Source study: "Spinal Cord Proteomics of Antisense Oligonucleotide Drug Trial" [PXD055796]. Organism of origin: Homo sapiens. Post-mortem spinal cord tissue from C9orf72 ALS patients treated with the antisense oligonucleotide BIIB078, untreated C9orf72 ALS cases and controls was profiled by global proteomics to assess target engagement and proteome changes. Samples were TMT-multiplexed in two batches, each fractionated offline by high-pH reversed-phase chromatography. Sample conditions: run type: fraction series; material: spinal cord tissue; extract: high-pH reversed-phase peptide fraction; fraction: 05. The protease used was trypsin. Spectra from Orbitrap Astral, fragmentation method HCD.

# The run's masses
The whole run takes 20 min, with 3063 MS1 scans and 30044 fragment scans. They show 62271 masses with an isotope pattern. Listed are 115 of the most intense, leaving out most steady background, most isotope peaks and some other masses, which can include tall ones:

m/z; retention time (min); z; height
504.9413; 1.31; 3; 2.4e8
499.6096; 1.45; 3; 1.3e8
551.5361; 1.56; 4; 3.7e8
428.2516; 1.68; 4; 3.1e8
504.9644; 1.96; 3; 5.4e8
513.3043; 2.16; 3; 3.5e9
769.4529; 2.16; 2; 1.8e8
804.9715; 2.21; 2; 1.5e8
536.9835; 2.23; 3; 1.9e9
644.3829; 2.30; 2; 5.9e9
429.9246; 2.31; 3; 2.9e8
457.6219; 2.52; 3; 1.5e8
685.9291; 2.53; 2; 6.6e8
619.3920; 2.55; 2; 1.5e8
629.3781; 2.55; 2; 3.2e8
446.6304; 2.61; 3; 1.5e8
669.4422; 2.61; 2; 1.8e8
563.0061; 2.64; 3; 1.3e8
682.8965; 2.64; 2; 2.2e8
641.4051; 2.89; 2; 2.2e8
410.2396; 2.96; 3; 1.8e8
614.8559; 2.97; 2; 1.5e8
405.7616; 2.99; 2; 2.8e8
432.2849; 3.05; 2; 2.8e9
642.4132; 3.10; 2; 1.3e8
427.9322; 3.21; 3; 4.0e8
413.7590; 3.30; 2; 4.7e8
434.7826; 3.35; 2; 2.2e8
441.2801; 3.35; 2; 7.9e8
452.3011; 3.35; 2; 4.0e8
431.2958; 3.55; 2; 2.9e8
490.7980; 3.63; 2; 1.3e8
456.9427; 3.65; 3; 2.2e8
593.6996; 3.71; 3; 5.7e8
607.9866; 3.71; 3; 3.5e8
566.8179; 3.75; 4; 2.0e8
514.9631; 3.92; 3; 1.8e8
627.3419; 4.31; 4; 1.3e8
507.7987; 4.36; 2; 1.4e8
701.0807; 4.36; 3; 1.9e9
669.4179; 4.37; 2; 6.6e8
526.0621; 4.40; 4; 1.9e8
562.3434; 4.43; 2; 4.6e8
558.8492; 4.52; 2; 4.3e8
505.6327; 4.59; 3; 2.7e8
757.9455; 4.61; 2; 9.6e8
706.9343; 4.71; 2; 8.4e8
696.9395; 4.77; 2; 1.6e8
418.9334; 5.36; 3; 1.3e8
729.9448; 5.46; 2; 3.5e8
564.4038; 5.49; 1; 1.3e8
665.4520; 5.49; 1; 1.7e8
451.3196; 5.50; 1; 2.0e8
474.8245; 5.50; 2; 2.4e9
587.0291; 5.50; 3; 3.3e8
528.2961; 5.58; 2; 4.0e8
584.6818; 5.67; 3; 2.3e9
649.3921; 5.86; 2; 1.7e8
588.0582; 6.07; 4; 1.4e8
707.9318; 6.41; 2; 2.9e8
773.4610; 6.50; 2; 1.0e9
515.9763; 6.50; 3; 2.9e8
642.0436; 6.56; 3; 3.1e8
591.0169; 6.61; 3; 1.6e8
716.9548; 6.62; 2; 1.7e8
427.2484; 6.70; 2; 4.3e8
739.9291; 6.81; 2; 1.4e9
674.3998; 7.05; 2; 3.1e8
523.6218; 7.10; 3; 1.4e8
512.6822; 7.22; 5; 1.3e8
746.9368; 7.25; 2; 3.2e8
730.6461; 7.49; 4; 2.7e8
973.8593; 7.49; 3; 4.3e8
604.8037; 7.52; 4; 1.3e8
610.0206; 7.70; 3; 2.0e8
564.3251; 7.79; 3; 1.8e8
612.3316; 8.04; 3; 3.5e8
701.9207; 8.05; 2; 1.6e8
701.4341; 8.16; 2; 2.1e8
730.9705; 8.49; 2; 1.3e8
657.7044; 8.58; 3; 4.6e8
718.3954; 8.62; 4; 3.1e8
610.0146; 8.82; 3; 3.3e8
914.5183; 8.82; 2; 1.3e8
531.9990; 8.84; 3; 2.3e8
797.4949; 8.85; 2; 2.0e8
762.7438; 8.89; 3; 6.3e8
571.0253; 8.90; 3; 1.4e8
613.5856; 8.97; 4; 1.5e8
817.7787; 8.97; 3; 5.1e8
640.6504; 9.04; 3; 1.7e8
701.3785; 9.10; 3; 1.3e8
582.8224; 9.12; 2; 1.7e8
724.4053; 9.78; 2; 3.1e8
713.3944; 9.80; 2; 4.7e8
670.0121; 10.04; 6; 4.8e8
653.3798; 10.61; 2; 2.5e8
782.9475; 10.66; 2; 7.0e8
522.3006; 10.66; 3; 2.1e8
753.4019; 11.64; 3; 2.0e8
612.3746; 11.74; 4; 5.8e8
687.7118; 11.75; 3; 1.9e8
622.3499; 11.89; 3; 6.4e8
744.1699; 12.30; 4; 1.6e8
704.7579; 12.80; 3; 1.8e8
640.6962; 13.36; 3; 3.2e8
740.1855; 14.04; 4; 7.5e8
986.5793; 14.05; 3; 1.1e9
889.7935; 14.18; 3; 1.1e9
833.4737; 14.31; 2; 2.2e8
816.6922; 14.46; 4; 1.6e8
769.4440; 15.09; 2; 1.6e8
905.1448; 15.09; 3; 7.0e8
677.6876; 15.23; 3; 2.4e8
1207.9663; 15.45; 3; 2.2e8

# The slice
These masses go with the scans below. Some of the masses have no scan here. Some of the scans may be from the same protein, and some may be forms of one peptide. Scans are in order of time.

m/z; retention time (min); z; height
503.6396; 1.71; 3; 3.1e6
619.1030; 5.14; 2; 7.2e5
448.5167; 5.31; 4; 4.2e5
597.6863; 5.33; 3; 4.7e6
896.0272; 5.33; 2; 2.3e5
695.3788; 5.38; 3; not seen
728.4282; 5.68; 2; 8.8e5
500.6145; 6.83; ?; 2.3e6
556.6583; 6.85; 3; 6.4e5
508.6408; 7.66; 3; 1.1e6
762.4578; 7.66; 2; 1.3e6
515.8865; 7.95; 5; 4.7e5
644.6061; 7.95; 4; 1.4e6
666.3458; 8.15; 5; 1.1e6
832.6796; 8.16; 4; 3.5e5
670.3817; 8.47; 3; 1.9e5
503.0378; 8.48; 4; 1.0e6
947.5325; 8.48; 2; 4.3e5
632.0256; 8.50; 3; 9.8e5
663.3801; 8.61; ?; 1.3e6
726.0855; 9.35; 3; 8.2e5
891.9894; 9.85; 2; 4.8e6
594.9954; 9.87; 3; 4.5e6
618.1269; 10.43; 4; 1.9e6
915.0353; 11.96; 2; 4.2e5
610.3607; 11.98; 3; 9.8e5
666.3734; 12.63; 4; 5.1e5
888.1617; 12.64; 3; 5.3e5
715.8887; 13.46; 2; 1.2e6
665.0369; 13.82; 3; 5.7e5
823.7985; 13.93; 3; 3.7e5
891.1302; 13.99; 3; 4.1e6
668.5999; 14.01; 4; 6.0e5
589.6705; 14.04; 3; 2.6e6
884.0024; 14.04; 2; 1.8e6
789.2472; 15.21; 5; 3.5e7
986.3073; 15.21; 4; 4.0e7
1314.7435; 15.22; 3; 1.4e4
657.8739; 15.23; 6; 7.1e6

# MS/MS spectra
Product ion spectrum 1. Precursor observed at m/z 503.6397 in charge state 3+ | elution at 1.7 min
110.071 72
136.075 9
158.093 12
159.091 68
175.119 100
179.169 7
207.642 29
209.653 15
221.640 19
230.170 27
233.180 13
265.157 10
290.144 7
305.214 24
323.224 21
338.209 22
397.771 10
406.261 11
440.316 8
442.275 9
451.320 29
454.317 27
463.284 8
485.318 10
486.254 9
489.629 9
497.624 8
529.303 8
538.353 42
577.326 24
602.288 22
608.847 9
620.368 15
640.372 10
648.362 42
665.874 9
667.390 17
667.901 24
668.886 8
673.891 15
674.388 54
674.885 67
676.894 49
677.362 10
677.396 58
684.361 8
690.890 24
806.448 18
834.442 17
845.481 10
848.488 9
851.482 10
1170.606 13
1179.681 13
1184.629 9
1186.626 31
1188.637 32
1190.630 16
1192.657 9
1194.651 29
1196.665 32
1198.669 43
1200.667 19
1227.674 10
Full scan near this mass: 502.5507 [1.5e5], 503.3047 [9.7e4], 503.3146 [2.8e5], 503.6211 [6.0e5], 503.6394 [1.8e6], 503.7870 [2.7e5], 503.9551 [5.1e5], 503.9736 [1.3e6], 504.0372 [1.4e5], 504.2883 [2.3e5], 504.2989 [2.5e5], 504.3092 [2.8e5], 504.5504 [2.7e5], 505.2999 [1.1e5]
Peak identities: 175.119 = y1 +R, 290.144 = y2 +D, 602.288 = y6, 397.771 = b2 2+ +[TMTpro]-GK[TMTpro], 454.317 = b3 2+ +L, 538.353 = b5 2+ +PA, 667.901 = b8 2+ +GSD, 158.093 = y1-NH3, 305.214 = cleaved tag
Candidate peptides:
1. [TMTpro]-GK[TMTpro]LPAGSDR (98%)
Protein: Laminin subunit alpha-1 (LAMA1, P25391)

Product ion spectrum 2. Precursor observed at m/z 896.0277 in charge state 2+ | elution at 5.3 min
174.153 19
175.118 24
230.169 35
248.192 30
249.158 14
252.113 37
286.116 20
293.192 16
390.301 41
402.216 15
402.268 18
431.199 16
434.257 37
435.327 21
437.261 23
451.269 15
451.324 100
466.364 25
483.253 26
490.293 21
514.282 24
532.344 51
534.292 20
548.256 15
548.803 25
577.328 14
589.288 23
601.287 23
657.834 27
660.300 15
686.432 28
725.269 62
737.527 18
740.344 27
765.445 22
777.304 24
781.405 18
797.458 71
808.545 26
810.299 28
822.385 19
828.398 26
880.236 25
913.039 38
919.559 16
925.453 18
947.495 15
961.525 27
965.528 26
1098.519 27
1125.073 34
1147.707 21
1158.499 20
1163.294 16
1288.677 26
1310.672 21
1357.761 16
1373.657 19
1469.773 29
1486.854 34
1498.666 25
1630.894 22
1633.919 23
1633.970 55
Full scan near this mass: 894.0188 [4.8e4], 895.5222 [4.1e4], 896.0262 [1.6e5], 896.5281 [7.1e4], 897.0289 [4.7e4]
Peak identities: 451.324 = y1 +K[TMTpro], 532.344 = b2 +[TMTpro]-LN, 797.458 = b4 +HQ, 548.803 = b7 2+ +GEL, 919.559 = y5-H2O, 965.528 = b6-H2O, 483.253 = b6-H2O 2+, 390.301 = a1, 431.199 = int GELM
Candidate peptides:
1. [TMTpro]-LNHQGELMLK[TMTpro] (90%)
Protein: Microtubule-actin cross-linking factor 1, isoforms 1/2/3/4/5 (MACF1, Q9UPN3)

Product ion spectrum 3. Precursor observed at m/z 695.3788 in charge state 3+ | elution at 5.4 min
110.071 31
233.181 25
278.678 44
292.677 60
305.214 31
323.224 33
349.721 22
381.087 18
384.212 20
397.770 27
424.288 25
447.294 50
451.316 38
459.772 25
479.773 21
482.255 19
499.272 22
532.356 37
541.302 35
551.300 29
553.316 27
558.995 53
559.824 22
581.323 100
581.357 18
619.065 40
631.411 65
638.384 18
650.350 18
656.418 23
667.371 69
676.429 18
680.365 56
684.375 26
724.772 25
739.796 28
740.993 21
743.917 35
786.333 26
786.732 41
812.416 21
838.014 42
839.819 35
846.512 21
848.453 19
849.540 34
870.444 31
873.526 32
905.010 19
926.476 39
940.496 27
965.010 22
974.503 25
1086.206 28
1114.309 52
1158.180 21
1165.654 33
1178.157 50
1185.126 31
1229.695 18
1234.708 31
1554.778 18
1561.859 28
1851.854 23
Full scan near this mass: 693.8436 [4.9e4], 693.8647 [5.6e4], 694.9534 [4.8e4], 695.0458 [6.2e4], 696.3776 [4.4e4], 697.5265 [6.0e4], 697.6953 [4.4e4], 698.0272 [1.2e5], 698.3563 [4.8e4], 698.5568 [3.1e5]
Peak identities: 553.316 = y4, 812.416 = y6 +VC[Carbamidomethyl], 292.677 = b3 2+ +[TMTpro]-AAH, 479.773 = b6 2+ +IFN, 110.071 = immonium H, 305.214 = cleaved tag
Candidate peptides:
1. [TMTpro]-AAHIFNEALVC[Carbamidomethyl]HQIR at M+1 (55%)
2. none of these (45%)
Protein: Unconventional myosin-Ib (MYO1B, O43795), if the peptide is right

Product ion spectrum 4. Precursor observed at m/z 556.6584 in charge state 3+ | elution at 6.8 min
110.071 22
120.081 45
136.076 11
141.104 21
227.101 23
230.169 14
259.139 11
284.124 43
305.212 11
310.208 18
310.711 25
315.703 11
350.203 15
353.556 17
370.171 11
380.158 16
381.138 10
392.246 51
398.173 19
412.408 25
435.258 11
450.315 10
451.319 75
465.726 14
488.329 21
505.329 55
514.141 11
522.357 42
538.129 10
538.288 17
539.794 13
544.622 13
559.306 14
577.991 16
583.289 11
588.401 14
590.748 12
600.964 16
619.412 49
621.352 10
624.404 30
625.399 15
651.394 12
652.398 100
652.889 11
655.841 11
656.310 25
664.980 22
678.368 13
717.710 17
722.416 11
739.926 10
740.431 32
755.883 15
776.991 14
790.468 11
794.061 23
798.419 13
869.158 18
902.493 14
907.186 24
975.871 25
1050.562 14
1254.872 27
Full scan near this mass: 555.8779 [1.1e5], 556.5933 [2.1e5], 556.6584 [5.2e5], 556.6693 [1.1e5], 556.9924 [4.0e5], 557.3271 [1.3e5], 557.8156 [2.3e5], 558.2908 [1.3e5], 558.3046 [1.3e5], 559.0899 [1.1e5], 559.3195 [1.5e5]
Peak identities: 451.319 = y1 +K[TMTpro], 522.357 = y2 +A, 619.412 = y3 +P, 310.208 = y3 2+, 790.468 = y5 +GN, 392.246 = b1 +[TMTpro]-S, 505.329 = b2 +L, 652.398 = b3 +F, 902.493 = y6-NH3, 624.404 = a3, 284.124 = int PEG, 120.081 = immonium F, 305.212 = cleaved tag
Candidate peptides:
1. [TMTpro]-SLFPEGNPAK[TMTpro] (99%)
Protein: Unconventional myosin-Ib (MYO1B, O43795)

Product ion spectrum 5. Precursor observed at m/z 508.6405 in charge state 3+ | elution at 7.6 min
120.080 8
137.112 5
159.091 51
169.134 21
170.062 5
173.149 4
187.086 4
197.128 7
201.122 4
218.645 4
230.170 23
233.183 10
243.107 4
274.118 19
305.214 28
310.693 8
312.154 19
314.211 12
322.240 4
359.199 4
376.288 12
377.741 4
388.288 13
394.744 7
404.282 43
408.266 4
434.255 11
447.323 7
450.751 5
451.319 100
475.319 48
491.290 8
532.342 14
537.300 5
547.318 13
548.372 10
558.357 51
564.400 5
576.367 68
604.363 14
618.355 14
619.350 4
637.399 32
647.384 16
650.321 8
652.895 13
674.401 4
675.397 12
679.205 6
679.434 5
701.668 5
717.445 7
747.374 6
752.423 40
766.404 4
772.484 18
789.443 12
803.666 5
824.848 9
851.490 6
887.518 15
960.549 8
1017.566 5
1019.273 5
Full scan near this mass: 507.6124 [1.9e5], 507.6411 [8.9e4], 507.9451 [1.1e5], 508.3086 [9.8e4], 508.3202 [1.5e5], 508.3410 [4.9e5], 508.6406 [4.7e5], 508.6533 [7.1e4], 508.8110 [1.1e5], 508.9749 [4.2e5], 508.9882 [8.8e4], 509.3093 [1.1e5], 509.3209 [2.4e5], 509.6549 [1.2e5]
Peak identities: 451.319 = y1 +K[TMTpro], 637.399 = y2 +W, 752.423 = y3 +D, 851.490 = y4 +V, 404.282 = b1 +[TMTpro]-V, 475.319 = b2 +A, 576.367 = b3 +T, 772.484 = b5 +PV, 887.518 = b6 +D, 310.693 = y2-NH3 2+, 558.357 = b3-H2O, 376.288 = a1, 447.323 = a2, 548.372 = a3, 169.134 = int PV-CO, 197.128 = int PV, 312.154 = int PVD, 159.091 = immonium W, 305.214 = cleaved tag
Candidate peptides:
1. [TMTpro]-VATPVDWK[TMTpro] (99%)
Protein: Peroxiredoxin-6 (PRDX6, P30041)

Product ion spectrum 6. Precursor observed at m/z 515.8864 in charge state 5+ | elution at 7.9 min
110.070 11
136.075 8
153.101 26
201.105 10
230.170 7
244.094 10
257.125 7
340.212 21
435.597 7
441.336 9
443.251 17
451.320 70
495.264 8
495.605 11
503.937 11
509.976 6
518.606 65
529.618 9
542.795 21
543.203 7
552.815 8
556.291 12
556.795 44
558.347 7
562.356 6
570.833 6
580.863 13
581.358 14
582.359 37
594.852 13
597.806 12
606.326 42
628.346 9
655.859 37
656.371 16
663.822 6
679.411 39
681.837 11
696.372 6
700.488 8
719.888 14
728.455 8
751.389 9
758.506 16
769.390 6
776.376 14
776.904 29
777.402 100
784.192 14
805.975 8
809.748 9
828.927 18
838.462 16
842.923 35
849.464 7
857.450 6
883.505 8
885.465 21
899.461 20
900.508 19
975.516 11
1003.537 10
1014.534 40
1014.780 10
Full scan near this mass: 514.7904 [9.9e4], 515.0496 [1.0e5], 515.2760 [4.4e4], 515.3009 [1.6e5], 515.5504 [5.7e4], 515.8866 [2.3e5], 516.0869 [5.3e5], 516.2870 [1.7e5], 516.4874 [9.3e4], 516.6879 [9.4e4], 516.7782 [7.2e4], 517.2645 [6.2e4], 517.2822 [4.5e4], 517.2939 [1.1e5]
Peak identities: 451.320 = y1 +K[TMTpro], 582.359 = y2 +M, 679.411 = y3 +P, 340.212 = y3 2+, 581.358 = b2 +[TMTpro]-LY, 838.462 = b4 +EQ, 975.516 = b5 +H, 556.795 = b6 2+ +H, 606.326 = b7 2+ +V, 655.859 = b8 2+ +V, 719.888 = b9 2+ +Q, 777.402 = b10 2+ +D, 518.606 = b10 3+, 842.923 = b11 2+ +M, 899.461 = b12 2+ +L, 597.806 = b7-NH3 2+, 244.094 = int QD, 110.070 = immonium H, 136.075 = immonium Y
Candidate peptides:
1. [TMTpro]-LYEQHHVVQDMLVPMK[TMTpro] (99%)
Protein: Delta(24)-sterol reductase (DHCR24, Q15392)

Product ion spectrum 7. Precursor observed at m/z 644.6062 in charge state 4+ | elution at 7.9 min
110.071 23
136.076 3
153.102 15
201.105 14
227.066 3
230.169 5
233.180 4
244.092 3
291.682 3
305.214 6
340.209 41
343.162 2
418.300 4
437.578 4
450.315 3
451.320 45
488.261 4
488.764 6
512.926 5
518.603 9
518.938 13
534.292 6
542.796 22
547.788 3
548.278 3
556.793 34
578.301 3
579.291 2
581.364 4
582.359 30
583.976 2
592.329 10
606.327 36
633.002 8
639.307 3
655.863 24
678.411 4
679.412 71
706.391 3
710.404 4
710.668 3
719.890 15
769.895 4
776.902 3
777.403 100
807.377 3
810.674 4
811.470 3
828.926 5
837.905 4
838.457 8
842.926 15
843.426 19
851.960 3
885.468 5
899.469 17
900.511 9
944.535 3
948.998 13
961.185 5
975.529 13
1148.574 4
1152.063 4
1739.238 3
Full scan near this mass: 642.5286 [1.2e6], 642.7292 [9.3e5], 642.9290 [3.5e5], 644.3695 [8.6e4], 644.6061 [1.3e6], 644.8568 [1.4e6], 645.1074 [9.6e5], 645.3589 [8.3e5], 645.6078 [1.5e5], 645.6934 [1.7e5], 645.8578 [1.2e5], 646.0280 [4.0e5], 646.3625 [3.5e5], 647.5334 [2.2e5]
Same neutral mass as scan 6, at another charge and at about the same time. The peaks in common include that scan's b10 2+, b10 3+, b11 2+, b12 2+, y1, y2, y3 and y3 2+.
Peak identities: 451.320 = y1 +K[TMTpro], 582.359 = y2 +M, 291.682 = y2 2+, 679.412 = y3 +P, 340.209 = y3 2+, 534.292 = y11 3+, 418.300 = b1 +[TMTpro]-L, 581.364 = b2 +Y, 710.404 = b3 +E, 838.457 = b4 +Q, 975.529 = b5 +H, 488.261 = b5 2+, 556.793 = b6 2+ +H, 606.327 = b7 2+ +V, 655.863 = b8 2+ +V, 437.578 = b8 3+, 719.890 = b9 2+ +Q, 777.403 = b10 2+ +D, 518.603 = b10 3+, 842.926 = b11 2+ +M, 899.469 = b12 2+ +L, 948.998 = b13 2+ +V, 633.002 = b13 3+, 547.788 = b6-H2O 2+, 548.278 = b6-NH3 2+, 244.092 = int QD, 343.162 = int VQD, 110.071 = immonium H, 136.076 = immonium Y, 305.214 = cleaved tag, 518.938 = b10 3+ 13C, 843.426 = b11 2+ 13C
Candidate peptides:
1. [TMTpro]-LYEQHHVVQDMLVPMK[TMTpro] (99%)
Protein: Delta(24)-sterol reductase (DHCR24, Q15392)

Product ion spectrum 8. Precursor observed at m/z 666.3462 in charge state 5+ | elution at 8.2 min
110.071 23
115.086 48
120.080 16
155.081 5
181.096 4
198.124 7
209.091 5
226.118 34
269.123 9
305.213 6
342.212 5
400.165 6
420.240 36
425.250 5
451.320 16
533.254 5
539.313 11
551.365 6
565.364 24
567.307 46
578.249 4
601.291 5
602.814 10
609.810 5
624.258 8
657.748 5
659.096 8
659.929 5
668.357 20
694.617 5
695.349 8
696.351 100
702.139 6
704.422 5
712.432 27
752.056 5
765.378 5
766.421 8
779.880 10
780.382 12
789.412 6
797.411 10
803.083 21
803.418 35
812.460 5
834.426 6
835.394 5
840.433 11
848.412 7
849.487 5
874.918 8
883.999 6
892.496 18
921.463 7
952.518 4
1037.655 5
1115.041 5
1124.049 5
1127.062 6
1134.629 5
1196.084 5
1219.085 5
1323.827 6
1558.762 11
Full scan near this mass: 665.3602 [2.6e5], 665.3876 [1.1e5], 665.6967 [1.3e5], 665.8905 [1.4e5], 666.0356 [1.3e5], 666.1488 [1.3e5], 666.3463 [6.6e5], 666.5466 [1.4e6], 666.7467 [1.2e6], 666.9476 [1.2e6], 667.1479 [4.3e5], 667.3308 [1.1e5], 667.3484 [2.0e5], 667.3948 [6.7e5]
Peak identities: 451.320 = y1 +K[TMTpro], 565.364 = y2 +N, 712.432 = y3 +F, 849.487 = y4 +H, 425.250 = y4 2+, 539.313 = y6 2+ +LD, 1134.629 = y7 +G, 892.496 = y12 2+, 803.083 = y18 3+, 420.240 = b1 +[TMTpro]-D, 567.307 = b2 +F, 696.351 = b3 +E, 921.463 = b5 +PQ, 883.999 = y12-NH3 2+, 952.518 = y13-NH3 2+, 668.357 = a3, 155.081 = int PG, 198.124 = int PQ-CO, 226.118 = int PQ, 269.123 = int PGN, 400.165 = int PGNM, 624.258 = int PGNMSH, 110.071 = immonium H, 120.080 = immonium F, 305.213 = cleaved tag, 803.418 = y18 3+ 13C
Candidate peptides:
1. [TMTpro]-DFEPQPGNMSHPRPWLGLDHFNK[TMTpro] (99%)
Protein: Ubiquitin carboxyl-terminal hydrolase 7 (USP7, Q93009)

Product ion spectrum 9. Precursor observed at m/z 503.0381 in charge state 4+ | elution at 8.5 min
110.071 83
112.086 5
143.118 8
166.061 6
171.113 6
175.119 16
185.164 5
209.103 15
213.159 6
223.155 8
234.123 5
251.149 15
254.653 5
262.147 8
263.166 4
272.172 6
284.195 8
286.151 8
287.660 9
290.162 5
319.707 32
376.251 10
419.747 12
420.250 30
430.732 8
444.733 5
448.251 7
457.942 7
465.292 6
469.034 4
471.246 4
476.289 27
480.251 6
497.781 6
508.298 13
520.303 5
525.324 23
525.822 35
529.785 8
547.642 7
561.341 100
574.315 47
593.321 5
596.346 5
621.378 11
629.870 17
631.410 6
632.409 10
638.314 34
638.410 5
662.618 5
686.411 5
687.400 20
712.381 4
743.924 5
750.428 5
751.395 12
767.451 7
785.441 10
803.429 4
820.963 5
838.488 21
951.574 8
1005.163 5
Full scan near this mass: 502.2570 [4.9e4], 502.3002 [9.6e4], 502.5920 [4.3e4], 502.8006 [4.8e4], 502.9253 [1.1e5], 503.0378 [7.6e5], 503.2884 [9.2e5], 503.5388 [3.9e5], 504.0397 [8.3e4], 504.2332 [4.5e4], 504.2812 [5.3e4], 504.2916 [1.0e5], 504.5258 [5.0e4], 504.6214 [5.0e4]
Peak identities: 175.119 = y1 +R, 272.172 = y2 +P, 525.324 = y4 +PR, 263.166 = y4 2+, 638.410 = y5 +L, 319.707 = y5 2+, 767.451 = y6 +E, 838.488 = y7 +A, 419.747 = y7 2+, 951.574 = y8 +L, 476.289 = y8 2+, 525.822 = y9 2+ +V, 561.341 = y10 2+ +A, 629.870 = y11 2+ +H, 420.250 = y11 3+, 686.411 = y12 2+ +L, 457.942 = y12 3+, 743.924 = y13 2+ +D, 376.251 = b1 +[TMTpro]-A, 638.314 = b3 +M[Oxidation]D, 751.395 = b4 +L, 444.733 = b5 2+ +H, 480.251 = b6 2+ +A, 529.785 = b7 2+ +V, 508.298 = y4-NH3, 254.653 = y4-NH3 2+, 621.378 = y5-NH3, 750.428 = y6-NH3, 574.315 = b3-CH4SO, 687.400 = b4-CH4SO, 471.246 = b6-H2O 2+, 143.118 = int AV-CO, 171.113 = int AV, 185.164 = int VL-CO, 209.103 = int HA, 213.159 = int VL, 223.155 = int LH-CO, 251.149 = int LH, 284.195 = int AVL, 110.071 = immonium H, 112.086 = immonium R-NH3
Candidate peptides:
1. [TMTpro]-AM[Oxidation]DLHAVLAELPRPR (99%)
Protein: Nuclear receptor-binding protein 2 (NRBP2, Q9NSY0)

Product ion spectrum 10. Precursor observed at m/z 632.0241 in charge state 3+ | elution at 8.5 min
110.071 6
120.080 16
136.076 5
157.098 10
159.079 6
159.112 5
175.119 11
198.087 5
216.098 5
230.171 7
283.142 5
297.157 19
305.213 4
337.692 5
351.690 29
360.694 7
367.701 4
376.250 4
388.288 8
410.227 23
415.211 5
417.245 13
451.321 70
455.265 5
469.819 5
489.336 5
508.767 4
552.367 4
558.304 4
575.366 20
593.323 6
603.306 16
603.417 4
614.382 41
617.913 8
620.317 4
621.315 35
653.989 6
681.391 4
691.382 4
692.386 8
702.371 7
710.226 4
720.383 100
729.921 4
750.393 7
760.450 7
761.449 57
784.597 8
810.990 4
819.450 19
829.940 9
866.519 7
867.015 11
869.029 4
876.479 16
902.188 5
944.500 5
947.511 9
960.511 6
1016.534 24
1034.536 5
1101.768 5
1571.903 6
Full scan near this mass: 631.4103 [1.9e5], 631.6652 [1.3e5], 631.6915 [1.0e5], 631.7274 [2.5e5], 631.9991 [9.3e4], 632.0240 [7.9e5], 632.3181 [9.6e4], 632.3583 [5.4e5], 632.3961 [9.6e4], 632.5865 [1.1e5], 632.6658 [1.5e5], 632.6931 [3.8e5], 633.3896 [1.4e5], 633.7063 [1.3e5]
Peak identities: 451.321 = y1 +K[TMTpro], 614.382 = y2 +Y, 761.449 = y3 +F, 621.315 = b4, 720.383 = b5 +V, 819.450 = b6 +V, 876.479 = b7 +G, 947.511 = b8 +A, 1034.536 = b9 +S, 603.306 = b4-H2O, 702.371 = b5-H2O, 1016.534 = b9-H2O, 593.323 = a4, 692.386 = a5, 157.098 = int VG, 198.087 = int GAS-H2O, 216.098 = int GAS, 120.080 = immonium F, 136.076 = immonium Y, 305.213 = cleaved tag
Candidate peptides:
1. [TMTpro]-DGGSVVGASVFYK[TMTpro] (99%)
Protein: C-Jun-amino-terminal kinase-interacting protein 4 (SPAG9, O60271)

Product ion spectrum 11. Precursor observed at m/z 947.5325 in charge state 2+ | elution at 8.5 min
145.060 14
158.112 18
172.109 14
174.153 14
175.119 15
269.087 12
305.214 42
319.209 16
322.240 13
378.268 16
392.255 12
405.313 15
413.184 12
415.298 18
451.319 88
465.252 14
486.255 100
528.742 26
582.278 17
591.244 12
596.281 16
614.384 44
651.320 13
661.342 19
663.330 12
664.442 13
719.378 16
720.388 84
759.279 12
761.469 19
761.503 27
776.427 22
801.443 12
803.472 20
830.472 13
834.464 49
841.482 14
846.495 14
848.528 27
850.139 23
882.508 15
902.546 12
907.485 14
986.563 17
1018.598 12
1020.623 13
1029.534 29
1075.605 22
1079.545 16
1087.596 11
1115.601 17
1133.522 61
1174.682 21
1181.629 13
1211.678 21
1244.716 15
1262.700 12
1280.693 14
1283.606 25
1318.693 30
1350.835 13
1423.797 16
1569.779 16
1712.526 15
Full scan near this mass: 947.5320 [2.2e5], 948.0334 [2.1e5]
Same neutral mass as scan 10, in a different charge state and at about the same time. Recurring here: scan 10's b5, y1 and y2.
Peak identities: 451.319 = y1 +K[TMTpro], 614.384 = y2 +Y, 1018.598 = y6, 1075.605 = y7 +G, 1174.682 = y8 +V, 720.388 = b5, 1280.693 = b11, 801.443 = b6-H2O, 1115.601 = b10-H2O, 305.214 = cleaved tag
Candidate peptides:
1. [TMTpro]-DGGSVVGASVFYK[TMTpro] (90%)
Protein: C-Jun-amino-terminal kinase-interacting protein 4 (SPAG9, O60271)

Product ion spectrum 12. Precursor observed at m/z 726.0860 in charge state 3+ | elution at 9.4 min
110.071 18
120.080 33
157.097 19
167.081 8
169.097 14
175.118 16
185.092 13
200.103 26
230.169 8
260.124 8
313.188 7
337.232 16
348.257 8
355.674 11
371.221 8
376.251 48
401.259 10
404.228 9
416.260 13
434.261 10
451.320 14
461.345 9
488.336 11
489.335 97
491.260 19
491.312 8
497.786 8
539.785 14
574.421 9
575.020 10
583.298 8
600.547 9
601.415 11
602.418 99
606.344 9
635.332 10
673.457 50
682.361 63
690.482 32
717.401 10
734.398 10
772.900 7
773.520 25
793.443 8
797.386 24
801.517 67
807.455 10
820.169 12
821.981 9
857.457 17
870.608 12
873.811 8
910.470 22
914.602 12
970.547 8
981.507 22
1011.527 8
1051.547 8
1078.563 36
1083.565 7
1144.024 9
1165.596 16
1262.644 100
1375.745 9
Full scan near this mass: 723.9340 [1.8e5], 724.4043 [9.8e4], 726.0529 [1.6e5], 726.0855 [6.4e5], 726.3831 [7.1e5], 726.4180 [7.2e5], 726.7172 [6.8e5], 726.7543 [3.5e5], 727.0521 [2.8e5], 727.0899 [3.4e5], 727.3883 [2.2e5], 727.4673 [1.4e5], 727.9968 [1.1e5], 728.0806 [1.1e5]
Peak identities: 175.118 = y1 +R, 416.260 = y3 +QL, 682.361 = y5 +HE, 797.386 = y6 +D, 910.470 = y7 +I, 981.507 = y8 +A, 491.260 = y8 2+, 1078.563 = y9 +P, 539.785 = y9 2+, 1165.596 = y10 +S, 583.298 = y10 2+, 1262.644 = y11 +P, 1375.745 = y12 +L, 376.251 = b1 +[TMTpro]-A, 489.335 = b2 +L, 602.418 = b3 +I, 673.457 = b4 +A, 801.517 = b5 +Q, 914.602 = b6 +L, 348.257 = a1, 461.345 = a2, 574.421 = a3, 773.520 = a5, 157.097 = int PS-CO, 167.081 = int PS-H2O, 169.097 = int PA, 185.092 = int PS, 200.103 = int AQ, 313.188 = int IAQ, 110.071 = immonium H
Candidate peptides:
1. [TMTpro]-ALIAQLPSPAIDHEQLR (99%)
Protein: Microtubule-actin cross-linking factor 1, isoforms 1/2/3/4/5 (MACF1, Q9UPN3)

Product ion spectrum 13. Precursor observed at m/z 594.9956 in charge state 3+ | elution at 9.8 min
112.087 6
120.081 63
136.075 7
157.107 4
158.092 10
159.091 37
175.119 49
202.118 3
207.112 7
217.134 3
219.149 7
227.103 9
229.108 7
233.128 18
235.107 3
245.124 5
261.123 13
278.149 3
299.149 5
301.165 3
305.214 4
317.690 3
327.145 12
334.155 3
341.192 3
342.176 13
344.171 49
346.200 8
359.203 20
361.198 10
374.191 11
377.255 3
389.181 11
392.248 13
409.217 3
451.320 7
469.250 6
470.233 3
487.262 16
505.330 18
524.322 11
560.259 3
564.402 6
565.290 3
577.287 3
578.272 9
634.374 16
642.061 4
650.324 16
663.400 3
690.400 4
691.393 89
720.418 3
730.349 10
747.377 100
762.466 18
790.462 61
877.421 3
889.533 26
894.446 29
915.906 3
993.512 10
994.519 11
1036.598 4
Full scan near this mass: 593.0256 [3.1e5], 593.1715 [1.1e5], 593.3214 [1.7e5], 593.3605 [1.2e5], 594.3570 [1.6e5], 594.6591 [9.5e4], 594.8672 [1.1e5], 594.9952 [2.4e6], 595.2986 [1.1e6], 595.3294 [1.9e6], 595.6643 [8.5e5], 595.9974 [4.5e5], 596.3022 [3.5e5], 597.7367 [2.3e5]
Peak identities: 175.119 = y1 +R, 359.203 = y3 +PS, 487.262 = y4 +Q, 650.324 = y5 +Y, 747.377 = y6 +P, 374.191 = y6 2+, 894.446 = y7 +F, 993.512 = y8 +V, 392.248 = b1 +[TMTpro]-S, 505.330 = b2 +L, 634.374 = b3 +E, 691.393 = b4 +G, 790.462 = b5 +V, 889.533 = b6 +V, 1036.598 = b7 +F, 157.107 = y1-H2O, 158.092 = y1-NH3, 245.124 = y2-NH3, 341.192 = y3-H2O, 342.176 = y3-NH3, 469.250 = y4-H2O, 470.233 = y4-NH3, 730.349 = y6-NH3, 877.421 = y7-NH3, 663.400 = a4, 762.466 = a5, 233.128 = int PY-CO, 261.123 = int PY, 389.181 = int PYQ, 112.087 = immonium R-NH3, 120.081 = immonium F, 136.075 = immonium Y, 305.214 = cleaved tag, 994.519 = y8 13C
Candidate peptides:
1. [TMTpro]-SLEGVVFPYQPSR (99%)
Protein: Hyaluronan and proteoglycan link protein 2 (HAPLN2, Q9GZV7)

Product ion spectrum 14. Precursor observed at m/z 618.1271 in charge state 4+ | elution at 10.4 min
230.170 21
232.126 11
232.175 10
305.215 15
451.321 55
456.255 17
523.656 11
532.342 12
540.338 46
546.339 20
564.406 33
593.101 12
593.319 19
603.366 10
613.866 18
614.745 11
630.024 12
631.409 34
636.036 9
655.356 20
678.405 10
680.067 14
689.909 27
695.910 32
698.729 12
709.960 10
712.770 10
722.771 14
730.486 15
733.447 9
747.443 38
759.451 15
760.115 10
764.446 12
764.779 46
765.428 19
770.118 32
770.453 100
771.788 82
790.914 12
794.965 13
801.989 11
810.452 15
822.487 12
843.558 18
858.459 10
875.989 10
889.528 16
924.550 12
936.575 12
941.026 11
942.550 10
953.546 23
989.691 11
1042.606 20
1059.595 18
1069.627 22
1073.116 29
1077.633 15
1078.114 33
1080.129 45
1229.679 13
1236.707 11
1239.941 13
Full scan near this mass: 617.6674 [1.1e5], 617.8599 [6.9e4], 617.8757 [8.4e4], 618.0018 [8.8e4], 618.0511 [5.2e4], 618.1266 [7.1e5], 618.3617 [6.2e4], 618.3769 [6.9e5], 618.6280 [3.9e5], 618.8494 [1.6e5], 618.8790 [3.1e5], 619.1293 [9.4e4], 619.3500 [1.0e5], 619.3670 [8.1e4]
Peak identities: 451.321 = y1 +K[TMTpro], 564.406 = y2 +L, 822.487 = y4 +EE, 546.339 = y6 2+ +RL, 695.910 = y9 2+ +ALD, 810.452 = y11 2+ +ND, 540.338 = b4 2+, 689.909 = b7 2+ +ALD, 953.546 = b11 2+, 636.036 = b11 3+, 759.451 = b8-NH3 2+, 613.866 = precursor-NH3 4+, 456.255 = int ALDR, 305.215 = cleaved tag
Candidate peptides:
1. [TMTpro]-K[TMTpro]LNDALDRLEELK[TMTpro] (99%)
Protein: Microtubule-actin cross-linking factor 1, isoforms 1/2/3/4/5 (MACF1, Q9UPN3)

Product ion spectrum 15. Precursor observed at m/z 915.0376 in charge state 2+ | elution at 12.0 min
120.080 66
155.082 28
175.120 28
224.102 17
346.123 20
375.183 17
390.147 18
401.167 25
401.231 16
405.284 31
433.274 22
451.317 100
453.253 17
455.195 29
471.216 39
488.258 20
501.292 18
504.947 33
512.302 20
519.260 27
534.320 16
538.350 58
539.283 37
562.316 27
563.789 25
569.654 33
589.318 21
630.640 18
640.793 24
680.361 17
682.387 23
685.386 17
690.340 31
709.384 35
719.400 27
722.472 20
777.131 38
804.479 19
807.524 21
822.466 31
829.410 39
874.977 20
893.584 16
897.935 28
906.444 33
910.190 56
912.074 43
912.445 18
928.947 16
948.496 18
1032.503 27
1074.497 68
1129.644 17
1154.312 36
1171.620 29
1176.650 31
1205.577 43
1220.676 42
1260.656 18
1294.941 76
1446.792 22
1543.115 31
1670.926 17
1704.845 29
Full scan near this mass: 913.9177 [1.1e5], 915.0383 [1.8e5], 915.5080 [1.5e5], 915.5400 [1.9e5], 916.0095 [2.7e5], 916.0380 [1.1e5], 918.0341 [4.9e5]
Peak identities: 451.317 = y1 +K[TMTpro], 538.350 = y2 +S, 722.472 = y4 +LA, 433.274 = b1 +[TMTpro]-Q, 562.316 = b2 +E, 709.384 = b3 +F, 822.466 = b4 +I, 1220.676 = b8, 534.320 = a2, 120.080 = immonium F
Candidate peptides:
1. [TMTpro]-QEFIDGILASK[TMTpro] (99%)
Protein: Microtubule-actin cross-linking factor 1, isoforms 1/2/3/4/5 (MACF1, Q9UPN3)

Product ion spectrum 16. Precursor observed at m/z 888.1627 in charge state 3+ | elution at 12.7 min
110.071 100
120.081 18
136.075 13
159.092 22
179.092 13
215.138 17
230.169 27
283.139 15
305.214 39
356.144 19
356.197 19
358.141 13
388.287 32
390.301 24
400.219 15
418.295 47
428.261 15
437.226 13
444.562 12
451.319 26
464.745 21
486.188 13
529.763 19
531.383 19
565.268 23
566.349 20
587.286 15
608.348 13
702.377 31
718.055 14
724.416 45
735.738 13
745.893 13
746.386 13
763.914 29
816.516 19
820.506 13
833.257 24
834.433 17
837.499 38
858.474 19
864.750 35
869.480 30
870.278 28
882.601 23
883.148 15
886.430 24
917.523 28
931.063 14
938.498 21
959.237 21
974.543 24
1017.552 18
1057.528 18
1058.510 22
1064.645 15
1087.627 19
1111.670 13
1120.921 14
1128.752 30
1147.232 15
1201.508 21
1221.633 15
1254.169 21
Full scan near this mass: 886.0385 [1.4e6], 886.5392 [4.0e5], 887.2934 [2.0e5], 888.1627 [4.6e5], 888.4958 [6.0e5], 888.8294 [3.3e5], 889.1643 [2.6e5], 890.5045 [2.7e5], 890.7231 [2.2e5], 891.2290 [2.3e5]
Peak identities: 451.319 = y1 +K[TMTpro], 566.349 = y2 +D, 724.416 = y4 +GT, 837.499 = y5 +I, 418.295 = b1 +[TMTpro]-I, 531.383 = b2 +L, 917.523 = b6, 974.543 = b7 +G, 1087.627 = b8 +L, 763.914 = b12 2+, 1057.528 = y17-H2O 2+, 390.301 = a1, 437.226 = int HWL, 110.071 = immonium H, 159.092 = immonium W, 305.214 = cleaved tag
Candidate peptides:
1. [TMTpro]-ILAEADGLSTNHWLIGTDK[TMTpro] (99%)
Protein: N-acetyl-D-glucosamine kinase (NAGK, Q9UJ70)

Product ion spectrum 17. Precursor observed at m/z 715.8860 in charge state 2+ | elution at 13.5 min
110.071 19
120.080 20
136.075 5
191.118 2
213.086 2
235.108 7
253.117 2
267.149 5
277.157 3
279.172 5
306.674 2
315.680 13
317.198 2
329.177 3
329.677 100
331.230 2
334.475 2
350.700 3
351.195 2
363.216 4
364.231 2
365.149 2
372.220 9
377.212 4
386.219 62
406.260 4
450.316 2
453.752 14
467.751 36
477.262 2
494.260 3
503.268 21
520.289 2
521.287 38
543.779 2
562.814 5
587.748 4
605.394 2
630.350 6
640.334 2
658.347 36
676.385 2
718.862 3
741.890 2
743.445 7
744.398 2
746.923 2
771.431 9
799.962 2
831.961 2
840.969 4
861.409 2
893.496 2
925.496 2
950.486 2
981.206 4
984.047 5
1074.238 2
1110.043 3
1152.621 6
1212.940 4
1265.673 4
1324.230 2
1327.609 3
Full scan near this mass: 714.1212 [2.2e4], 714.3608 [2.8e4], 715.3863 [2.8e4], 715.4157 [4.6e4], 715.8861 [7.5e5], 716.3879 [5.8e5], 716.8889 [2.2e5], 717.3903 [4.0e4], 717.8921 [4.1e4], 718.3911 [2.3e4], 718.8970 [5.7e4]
Peak identities: 279.172 = y2 +FI, 406.260 = b1 +[TMTpro]-T, 521.287 = b2 +D, 658.347 = b3 +H, 771.431 = b4 +L, 386.219 = b4 2+, 467.751 = b5 2+ +Y, 503.268 = b6 2+ +A, 640.334 = b3-H2O, 377.212 = b4-H2O 2+, 494.260 = b6-H2O 2+, 630.350 = a3, 235.108 = int YA, 110.071 = immonium H, 120.080 = immonium F, 136.075 = immonium Y
Candidate peptides:
1. [TMTpro]-TDHLYAFFI (99%)
Protein: Oxidation resistance protein 1 (OXR1, Q8N573)

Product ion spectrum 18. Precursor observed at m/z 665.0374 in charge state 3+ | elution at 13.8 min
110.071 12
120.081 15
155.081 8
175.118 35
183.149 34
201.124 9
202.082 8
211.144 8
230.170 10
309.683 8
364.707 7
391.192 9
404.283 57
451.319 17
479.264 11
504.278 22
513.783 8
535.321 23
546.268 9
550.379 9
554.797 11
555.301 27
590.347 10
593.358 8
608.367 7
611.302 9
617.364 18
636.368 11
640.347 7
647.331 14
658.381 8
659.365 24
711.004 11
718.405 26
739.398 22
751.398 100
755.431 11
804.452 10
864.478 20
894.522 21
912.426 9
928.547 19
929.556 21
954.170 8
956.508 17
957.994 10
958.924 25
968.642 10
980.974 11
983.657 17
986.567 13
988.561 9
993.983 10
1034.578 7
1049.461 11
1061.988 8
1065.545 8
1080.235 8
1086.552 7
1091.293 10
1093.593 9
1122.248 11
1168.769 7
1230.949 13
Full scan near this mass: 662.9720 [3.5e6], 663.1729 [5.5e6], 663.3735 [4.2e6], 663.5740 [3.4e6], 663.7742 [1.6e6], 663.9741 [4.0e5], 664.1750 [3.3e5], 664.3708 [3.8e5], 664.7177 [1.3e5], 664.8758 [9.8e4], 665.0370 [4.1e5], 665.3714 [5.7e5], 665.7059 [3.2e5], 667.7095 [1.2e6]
Peak identities: 175.118 = y1 +R, 391.192 = y3 +TD, 504.278 = y4 +L, 617.364 = y5 +L, 718.405 = y6 +T, 928.547 = y8 +PI, 404.283 = b1 +[TMTpro]-V, 535.321 = b2 +M, 636.368 = b3 +T, 751.398 = b4 +D, 864.478 = b5 +L, 1065.545 = b8 +GSG, 608.367 = a3, 659.365 = precursor-NH3 3+, 202.082 = int GSG, 929.556 = y8 13C
Candidate peptides:
1. [TMTpro]-VMTDLGSGPITLLTDR (99%)
Protein: Laminin subunit alpha-1 (LAMA1, P25391)

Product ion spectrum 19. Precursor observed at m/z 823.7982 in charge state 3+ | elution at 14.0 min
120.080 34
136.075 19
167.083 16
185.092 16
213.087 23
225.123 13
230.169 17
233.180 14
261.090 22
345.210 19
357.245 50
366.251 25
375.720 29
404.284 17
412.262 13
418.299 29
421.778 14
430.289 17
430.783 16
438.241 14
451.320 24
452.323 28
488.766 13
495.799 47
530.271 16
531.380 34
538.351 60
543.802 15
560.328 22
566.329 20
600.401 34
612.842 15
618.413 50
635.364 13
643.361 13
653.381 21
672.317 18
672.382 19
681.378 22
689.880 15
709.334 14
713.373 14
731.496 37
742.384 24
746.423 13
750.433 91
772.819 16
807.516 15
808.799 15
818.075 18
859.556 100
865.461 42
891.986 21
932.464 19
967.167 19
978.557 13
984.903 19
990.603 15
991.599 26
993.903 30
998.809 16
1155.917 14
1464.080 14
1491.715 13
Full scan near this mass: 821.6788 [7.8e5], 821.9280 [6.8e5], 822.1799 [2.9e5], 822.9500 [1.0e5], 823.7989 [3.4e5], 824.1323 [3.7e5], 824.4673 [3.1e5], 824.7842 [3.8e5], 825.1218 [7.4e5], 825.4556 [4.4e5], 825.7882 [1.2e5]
Peak identities: 451.320 = y1 +K[TMTpro], 538.351 = y2 +S, 653.381 = y3 +D, 750.433 = y4 +P, 375.720 = y4 2+, 865.461 = y5 +D, 978.557 = y6 +I, 418.299 = b1 +[TMTpro]-L, 531.380 = b2 +I, 618.413 = b3 +S, 731.496 = b4 +L, 859.556 = b5 +Q, 990.603 = b6 +M, 635.364 = y3-H2O, 600.401 = b3-H2O
Candidate peptides:
1. [TMTpro]-LISLQMETTGLIDPDSK[TMTpro] (99%)
Protein: Microtubule-actin cross-linking factor 1, isoforms 1/2/3/4/5 (MACF1, Q9UPN3)

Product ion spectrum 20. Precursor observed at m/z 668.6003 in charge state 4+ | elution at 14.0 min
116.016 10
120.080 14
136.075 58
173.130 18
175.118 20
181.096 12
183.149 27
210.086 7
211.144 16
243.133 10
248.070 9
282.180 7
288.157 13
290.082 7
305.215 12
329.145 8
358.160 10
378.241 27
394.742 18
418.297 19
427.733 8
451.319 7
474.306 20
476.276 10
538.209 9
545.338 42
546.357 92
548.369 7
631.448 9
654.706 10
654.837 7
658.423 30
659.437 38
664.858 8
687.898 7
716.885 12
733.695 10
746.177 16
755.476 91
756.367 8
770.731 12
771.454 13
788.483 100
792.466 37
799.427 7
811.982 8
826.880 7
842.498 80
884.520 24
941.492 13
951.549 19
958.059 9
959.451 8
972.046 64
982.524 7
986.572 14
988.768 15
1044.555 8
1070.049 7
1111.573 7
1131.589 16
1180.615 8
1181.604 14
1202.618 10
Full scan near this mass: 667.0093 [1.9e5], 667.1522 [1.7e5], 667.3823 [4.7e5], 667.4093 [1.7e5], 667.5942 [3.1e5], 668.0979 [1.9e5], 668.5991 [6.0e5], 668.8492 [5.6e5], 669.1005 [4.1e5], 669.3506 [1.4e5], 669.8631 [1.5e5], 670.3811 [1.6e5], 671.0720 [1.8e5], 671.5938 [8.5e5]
Peak identities: 175.118 = y1 +R, 474.306 = y4 +SVL, 545.338 = y5 +A, 658.423 = y6 +L, 755.476 = y7 +P, 378.241 = y7 2+, 884.520 = y8 +E, 1044.555 = y9 +C[Carbamidomethyl], 1131.589 = y10 +S, 1202.618 = y11 +A, 418.297 = b1 +[TMTpro]-L, 546.357 = b2 +Q, 659.437 = b3 +L, 788.483 = b4 +E, 951.549 = b5 +Y, 1111.573 = b6 +C[Carbamidomethyl], 771.454 = b4-NH3, 1180.615 = b7-H2O, 631.448 = a3, 183.149 = int PL-CO, 211.144 = int PL, 243.133 = int LE, 248.070 = int C[Carbamidomethyl]S, 282.180 = int PLA, 288.157 = int SLS, 290.082 = int C[Carbamidomethyl]E, 136.075 = immonium Y, 305.215 = cleaved tag
Candidate peptides:
1. [TMTpro]-LQLEYC[Carbamidomethyl]SLSAASC[Carbamidomethyl]EPLASVLR (99%)
Protein: Ribonuclease inhibitor (RNH1, P13489)

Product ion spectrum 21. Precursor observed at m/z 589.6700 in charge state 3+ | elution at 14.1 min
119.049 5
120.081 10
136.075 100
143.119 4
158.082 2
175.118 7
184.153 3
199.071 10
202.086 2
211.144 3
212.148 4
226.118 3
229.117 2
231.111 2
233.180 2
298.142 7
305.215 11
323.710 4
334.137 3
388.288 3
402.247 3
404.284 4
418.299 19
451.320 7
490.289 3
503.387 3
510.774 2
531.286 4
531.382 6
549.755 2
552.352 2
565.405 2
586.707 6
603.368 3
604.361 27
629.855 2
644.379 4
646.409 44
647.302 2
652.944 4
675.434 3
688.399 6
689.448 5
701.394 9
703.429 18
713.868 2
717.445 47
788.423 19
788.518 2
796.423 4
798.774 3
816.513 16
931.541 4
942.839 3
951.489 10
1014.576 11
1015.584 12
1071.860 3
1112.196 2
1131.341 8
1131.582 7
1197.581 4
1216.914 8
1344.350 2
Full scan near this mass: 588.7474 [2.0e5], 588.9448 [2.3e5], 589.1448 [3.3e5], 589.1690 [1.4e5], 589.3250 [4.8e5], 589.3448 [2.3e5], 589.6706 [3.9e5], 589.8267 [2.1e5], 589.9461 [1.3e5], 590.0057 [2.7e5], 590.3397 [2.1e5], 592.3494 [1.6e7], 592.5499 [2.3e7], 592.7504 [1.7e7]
Peak identities: 175.118 = y1 +R, 402.247 = y3 +NI, 531.286 = y4 +E, 644.379 = y5 +L, 701.394 = y6 +G, 788.423 = y7 +S, 951.489 = y8 +Y, 418.299 = b1 +[TMTpro]-L, 604.361 = b3 +AD, 703.429 = b4 +V, 816.513 = b5 +L, 675.434 = a4, 788.518 = a5, 136.075 = immonium Y, 305.215 = cleaved tag
Candidate peptides:
1. [TMTpro]-LADVLYSGLENIR (99%)
Protein: Laminin subunit alpha-1 (LAMA1, P25391)

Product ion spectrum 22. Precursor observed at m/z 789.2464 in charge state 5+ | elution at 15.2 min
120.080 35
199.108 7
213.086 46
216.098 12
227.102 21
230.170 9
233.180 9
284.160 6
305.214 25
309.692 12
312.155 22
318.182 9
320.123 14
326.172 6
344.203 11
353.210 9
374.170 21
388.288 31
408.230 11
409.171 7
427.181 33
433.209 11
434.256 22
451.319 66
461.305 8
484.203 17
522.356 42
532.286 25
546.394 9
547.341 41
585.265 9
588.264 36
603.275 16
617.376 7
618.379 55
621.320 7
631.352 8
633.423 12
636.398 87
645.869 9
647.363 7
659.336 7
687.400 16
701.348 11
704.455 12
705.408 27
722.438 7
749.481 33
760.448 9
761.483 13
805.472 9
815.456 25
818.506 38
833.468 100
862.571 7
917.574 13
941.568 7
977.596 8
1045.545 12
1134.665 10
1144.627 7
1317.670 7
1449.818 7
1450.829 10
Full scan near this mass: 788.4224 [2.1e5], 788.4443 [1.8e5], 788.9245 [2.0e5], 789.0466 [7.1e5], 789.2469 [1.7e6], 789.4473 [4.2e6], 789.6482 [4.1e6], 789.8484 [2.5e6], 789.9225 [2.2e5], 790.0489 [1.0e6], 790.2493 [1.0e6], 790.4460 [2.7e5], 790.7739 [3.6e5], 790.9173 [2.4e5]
Peak identities: 451.319 = y1 +K[TMTpro], 522.356 = y2 +A, 636.398 = y3 +N, 749.481 = y4 +I, 862.571 = y5 +I, 977.596 = y6 +D, 1449.818 = y10, 941.568 = y11 2+ +K[TMTpro], 434.256 = b1 +[TMTpro]-E, 547.341 = b2 +L, 618.379 = b3 +A, 705.408 = b4 +S, 833.468 = b5 +Q, 1045.545 = b7 +PD, 687.400 = b4-H2O, 815.456 = b5-H2O, 805.472 = a5, 199.108 = int PE-CO, 213.086 = int PD, 216.098 = int SQ, 227.102 = int PE, 312.155 = int PDV, 318.182 = int GFL, 320.123 = int DGF, 374.170 = int PEF, 427.181 = int PDVD, 433.209 = int DGFL, 484.203 = int PDVDG, 546.394 = int LK[TMTpro], 588.264 = int PEFVD, 633.423 = int SLK[TMTpro], 701.348 = int PEFVDI, 120.080 = immonium F, 305.214 = cleaved tag, 1450.829 = y10 13C
Candidate peptides:
1. [TMTpro]-ELASQPDVDGFLVGGASLK[TMTpro]PEFVDIINAK[TMTpro] (99%)
Protein: Triosephosphate isomerase (TPI1, P60174)

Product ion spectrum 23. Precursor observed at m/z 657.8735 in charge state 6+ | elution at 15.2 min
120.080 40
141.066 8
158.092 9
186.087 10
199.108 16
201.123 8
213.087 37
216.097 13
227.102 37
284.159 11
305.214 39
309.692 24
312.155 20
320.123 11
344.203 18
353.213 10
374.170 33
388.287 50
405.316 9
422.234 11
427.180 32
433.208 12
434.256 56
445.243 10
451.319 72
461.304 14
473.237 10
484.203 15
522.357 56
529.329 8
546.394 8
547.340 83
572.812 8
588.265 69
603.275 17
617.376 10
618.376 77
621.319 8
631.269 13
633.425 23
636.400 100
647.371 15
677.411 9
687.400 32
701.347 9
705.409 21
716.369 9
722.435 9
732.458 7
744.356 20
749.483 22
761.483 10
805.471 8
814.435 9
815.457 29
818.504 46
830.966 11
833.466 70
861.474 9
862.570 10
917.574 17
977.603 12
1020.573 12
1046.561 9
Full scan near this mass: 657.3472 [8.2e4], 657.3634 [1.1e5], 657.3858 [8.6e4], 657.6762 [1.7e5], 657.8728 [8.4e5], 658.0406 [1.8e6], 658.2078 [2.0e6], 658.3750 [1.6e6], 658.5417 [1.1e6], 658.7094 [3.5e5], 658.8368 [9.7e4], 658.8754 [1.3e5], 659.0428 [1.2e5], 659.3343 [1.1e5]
The same neutral mass as scan 22, in a different charge state and at about the same time. Shared peaks include scan 22's b4, b5, y1, y2, y3, y4, y5 and y6.
Peak identities: 451.319 = y1 +K[TMTpro], 522.357 = y2 +A, 636.400 = y3 +N, 749.483 = y4 +I, 862.570 = y5 +I, 977.603 = y6 +D, 434.256 = b1 +[TMTpro]-E, 547.340 = b2 +L, 618.376 = b3 +A, 705.409 = b4 +S, 833.466 = b5 +Q, 732.458 = y4-NH3, 529.329 = b2-H2O, 687.400 = b4-H2O, 815.457 = b5-H2O, 677.411 = a4, 805.471 = a5, 158.092 = int NA-CO, 186.087 = int NA, 199.108 = int PE-CO, 201.123 = int SL, 213.087 = int PD, 216.097 = int SQ, 227.102 = int PE, 312.155 = int PDV, 320.123 = int DGF, 374.170 = int PEF, 427.180 = int PDVD, 433.208 = int DGFL, 473.237 = int PEFV, 484.203 = int PDVDG, 546.394 = int LK[TMTpro], 588.265 = int PEFVD, 631.269 = int PDVDGF, 633.425 = int SLK[TMTpro], 701.347 = int PEFVDI, 120.080 = immonium F, 305.214 = cleaved tag
Candidate peptides:
1. [TMTpro]-ELASQPDVDGFLVGGASLK[TMTpro]PEFVDIINAK[TMTpro] (90%)
Protein: Triosephosphate isomerase (TPI1, P60174)

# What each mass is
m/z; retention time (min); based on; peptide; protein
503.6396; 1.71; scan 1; [TMTpro]-GK[TMTpro]LPAGSDR; LAMA1
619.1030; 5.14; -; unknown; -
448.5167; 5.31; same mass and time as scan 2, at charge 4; [TMTpro]-LNHQGELMLK[TMTpro]; MACF1
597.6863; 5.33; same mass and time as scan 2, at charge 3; [TMTpro]-LNHQGELMLK[TMTpro]; MACF1
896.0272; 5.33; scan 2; [TMTpro]-LNHQGELMLK[TMTpro]; MACF1
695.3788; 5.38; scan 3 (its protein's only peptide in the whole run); [TMTpro]-AAHIFNEALVC[Carbamidomethyl]HQIR at M+1 (uncertain); MYO1B, if the peptide is right (rests on one peptide)
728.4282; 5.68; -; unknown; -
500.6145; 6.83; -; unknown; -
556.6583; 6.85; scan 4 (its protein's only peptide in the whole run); [TMTpro]-SLFPEGNPAK[TMTpro]; MYO1B (rests on one peptide)
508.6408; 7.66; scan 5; [TMTpro]-VATPVDWK[TMTpro]; PRDX6
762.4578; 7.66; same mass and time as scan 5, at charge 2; [TMTpro]-VATPVDWK[TMTpro]; PRDX6
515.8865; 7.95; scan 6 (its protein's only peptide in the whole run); [TMTpro]-LYEQHHVVQDMLVPMK[TMTpro]; DHCR24 (rests on one peptide)
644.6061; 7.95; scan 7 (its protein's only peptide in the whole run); [TMTpro]-LYEQHHVVQDMLVPMK[TMTpro]; DHCR24 (rests on one peptide)
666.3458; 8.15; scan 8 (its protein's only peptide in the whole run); [TMTpro]-DFEPQPGNMSHPRPWLGLDHFNK[TMTpro]; USP7 (rests on one peptide)
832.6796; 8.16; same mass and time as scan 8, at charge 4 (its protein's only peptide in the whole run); [TMTpro]-DFEPQPGNMSHPRPWLGLDHFNK[TMTpro]; USP7 (rests on one peptide)
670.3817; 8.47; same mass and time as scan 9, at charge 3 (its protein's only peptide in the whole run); [TMTpro]-AM[Oxidation]DLHAVLAELPRPR; NRBP2 (rests on one peptide)
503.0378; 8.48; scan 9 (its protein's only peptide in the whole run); [TMTpro]-AM[Oxidation]DLHAVLAELPRPR; NRBP2 (rests on one peptide)
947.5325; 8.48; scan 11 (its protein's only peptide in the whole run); [TMTpro]-DGGSVVGASVFYK[TMTpro]; SPAG9 (rests on one peptide)
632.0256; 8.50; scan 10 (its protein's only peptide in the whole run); [TMTpro]-DGGSVVGASVFYK[TMTpro]; SPAG9 (rests on one peptide)
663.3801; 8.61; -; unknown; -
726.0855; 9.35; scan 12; [TMTpro]-ALIAQLPSPAIDHEQLR; MACF1
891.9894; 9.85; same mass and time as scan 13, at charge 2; [TMTpro]-SLEGVVFPYQPSR; HAPLN2
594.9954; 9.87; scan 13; [TMTpro]-SLEGVVFPYQPSR; HAPLN2
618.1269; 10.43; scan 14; [TMTpro]-K[TMTpro]LNDALDRLEELK[TMTpro]; MACF1
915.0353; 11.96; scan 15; [TMTpro]-QEFIDGILASK[TMTpro]; MACF1
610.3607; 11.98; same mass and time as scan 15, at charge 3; [TMTpro]-QEFIDGILASK[TMTpro]; MACF1
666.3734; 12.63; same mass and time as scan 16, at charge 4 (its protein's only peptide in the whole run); [TMTpro]-ILAEADGLSTNHWLIGTDK[TMTpro]; NAGK (rests on one peptide)
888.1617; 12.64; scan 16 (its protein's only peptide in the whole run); [TMTpro]-ILAEADGLSTNHWLIGTDK[TMTpro]; NAGK (rests on one peptide)
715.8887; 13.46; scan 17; [TMTpro]-TDHLYAFFI; OXR1
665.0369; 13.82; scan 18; [TMTpro]-VMTDLGSGPITLLTDR; LAMA1
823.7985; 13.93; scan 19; [TMTpro]-LISLQMETTGLIDPDSK[TMTpro]; MACF1
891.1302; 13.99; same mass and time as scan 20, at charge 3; [TMTpro]-LQLEYC[Carbamidomethyl]SLSAASC[Carbamidomethyl]EPLASVLR; RNH1
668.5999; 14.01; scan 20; [TMTpro]-LQLEYC[Carbamidomethyl]SLSAASC[Carbamidomethyl]EPLASVLR; RNH1
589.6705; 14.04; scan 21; [TMTpro]-LADVLYSGLENIR; LAMA1
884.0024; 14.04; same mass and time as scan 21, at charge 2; [TMTpro]-LADVLYSGLENIR; LAMA1
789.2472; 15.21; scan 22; [TMTpro]-ELASQPDVDGFLVGGASLK[TMTpro]PEFVDIINAK[TMTpro]; TPI1
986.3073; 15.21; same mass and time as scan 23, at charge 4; [TMTpro]-ELASQPDVDGFLVGGASLK[TMTpro]PEFVDIINAK[TMTpro]; TPI1
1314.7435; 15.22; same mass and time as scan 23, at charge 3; [TMTpro]-ELASQPDVDGFLVGGASLK[TMTpro]PEFVDIINAK[TMTpro]; TPI1
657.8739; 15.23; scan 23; [TMTpro]-ELASQPDVDGFLVGGASLK[TMTpro]PEFVDIINAK[TMTpro]; TPI1

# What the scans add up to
- Scans 1, 18 and 21: 3 peptides of Laminin subunit alpha-1 (LAMA1, P25391). These scans cover residues 1383-1391, 1881-1893 and 2365-2380 of its 3075 residues.
- Scans 2, 12, 14, 15 and 19: 5 peptides of Microtubule-actin cross-linking factor 1, isoforms 1/2/3/4/5 (MACF1, Q9UPN3). These scans cover residues 2464-2480, 5801-5817, 6173-6182, 7009-7021 and 7064-7074 of its 7388 residues.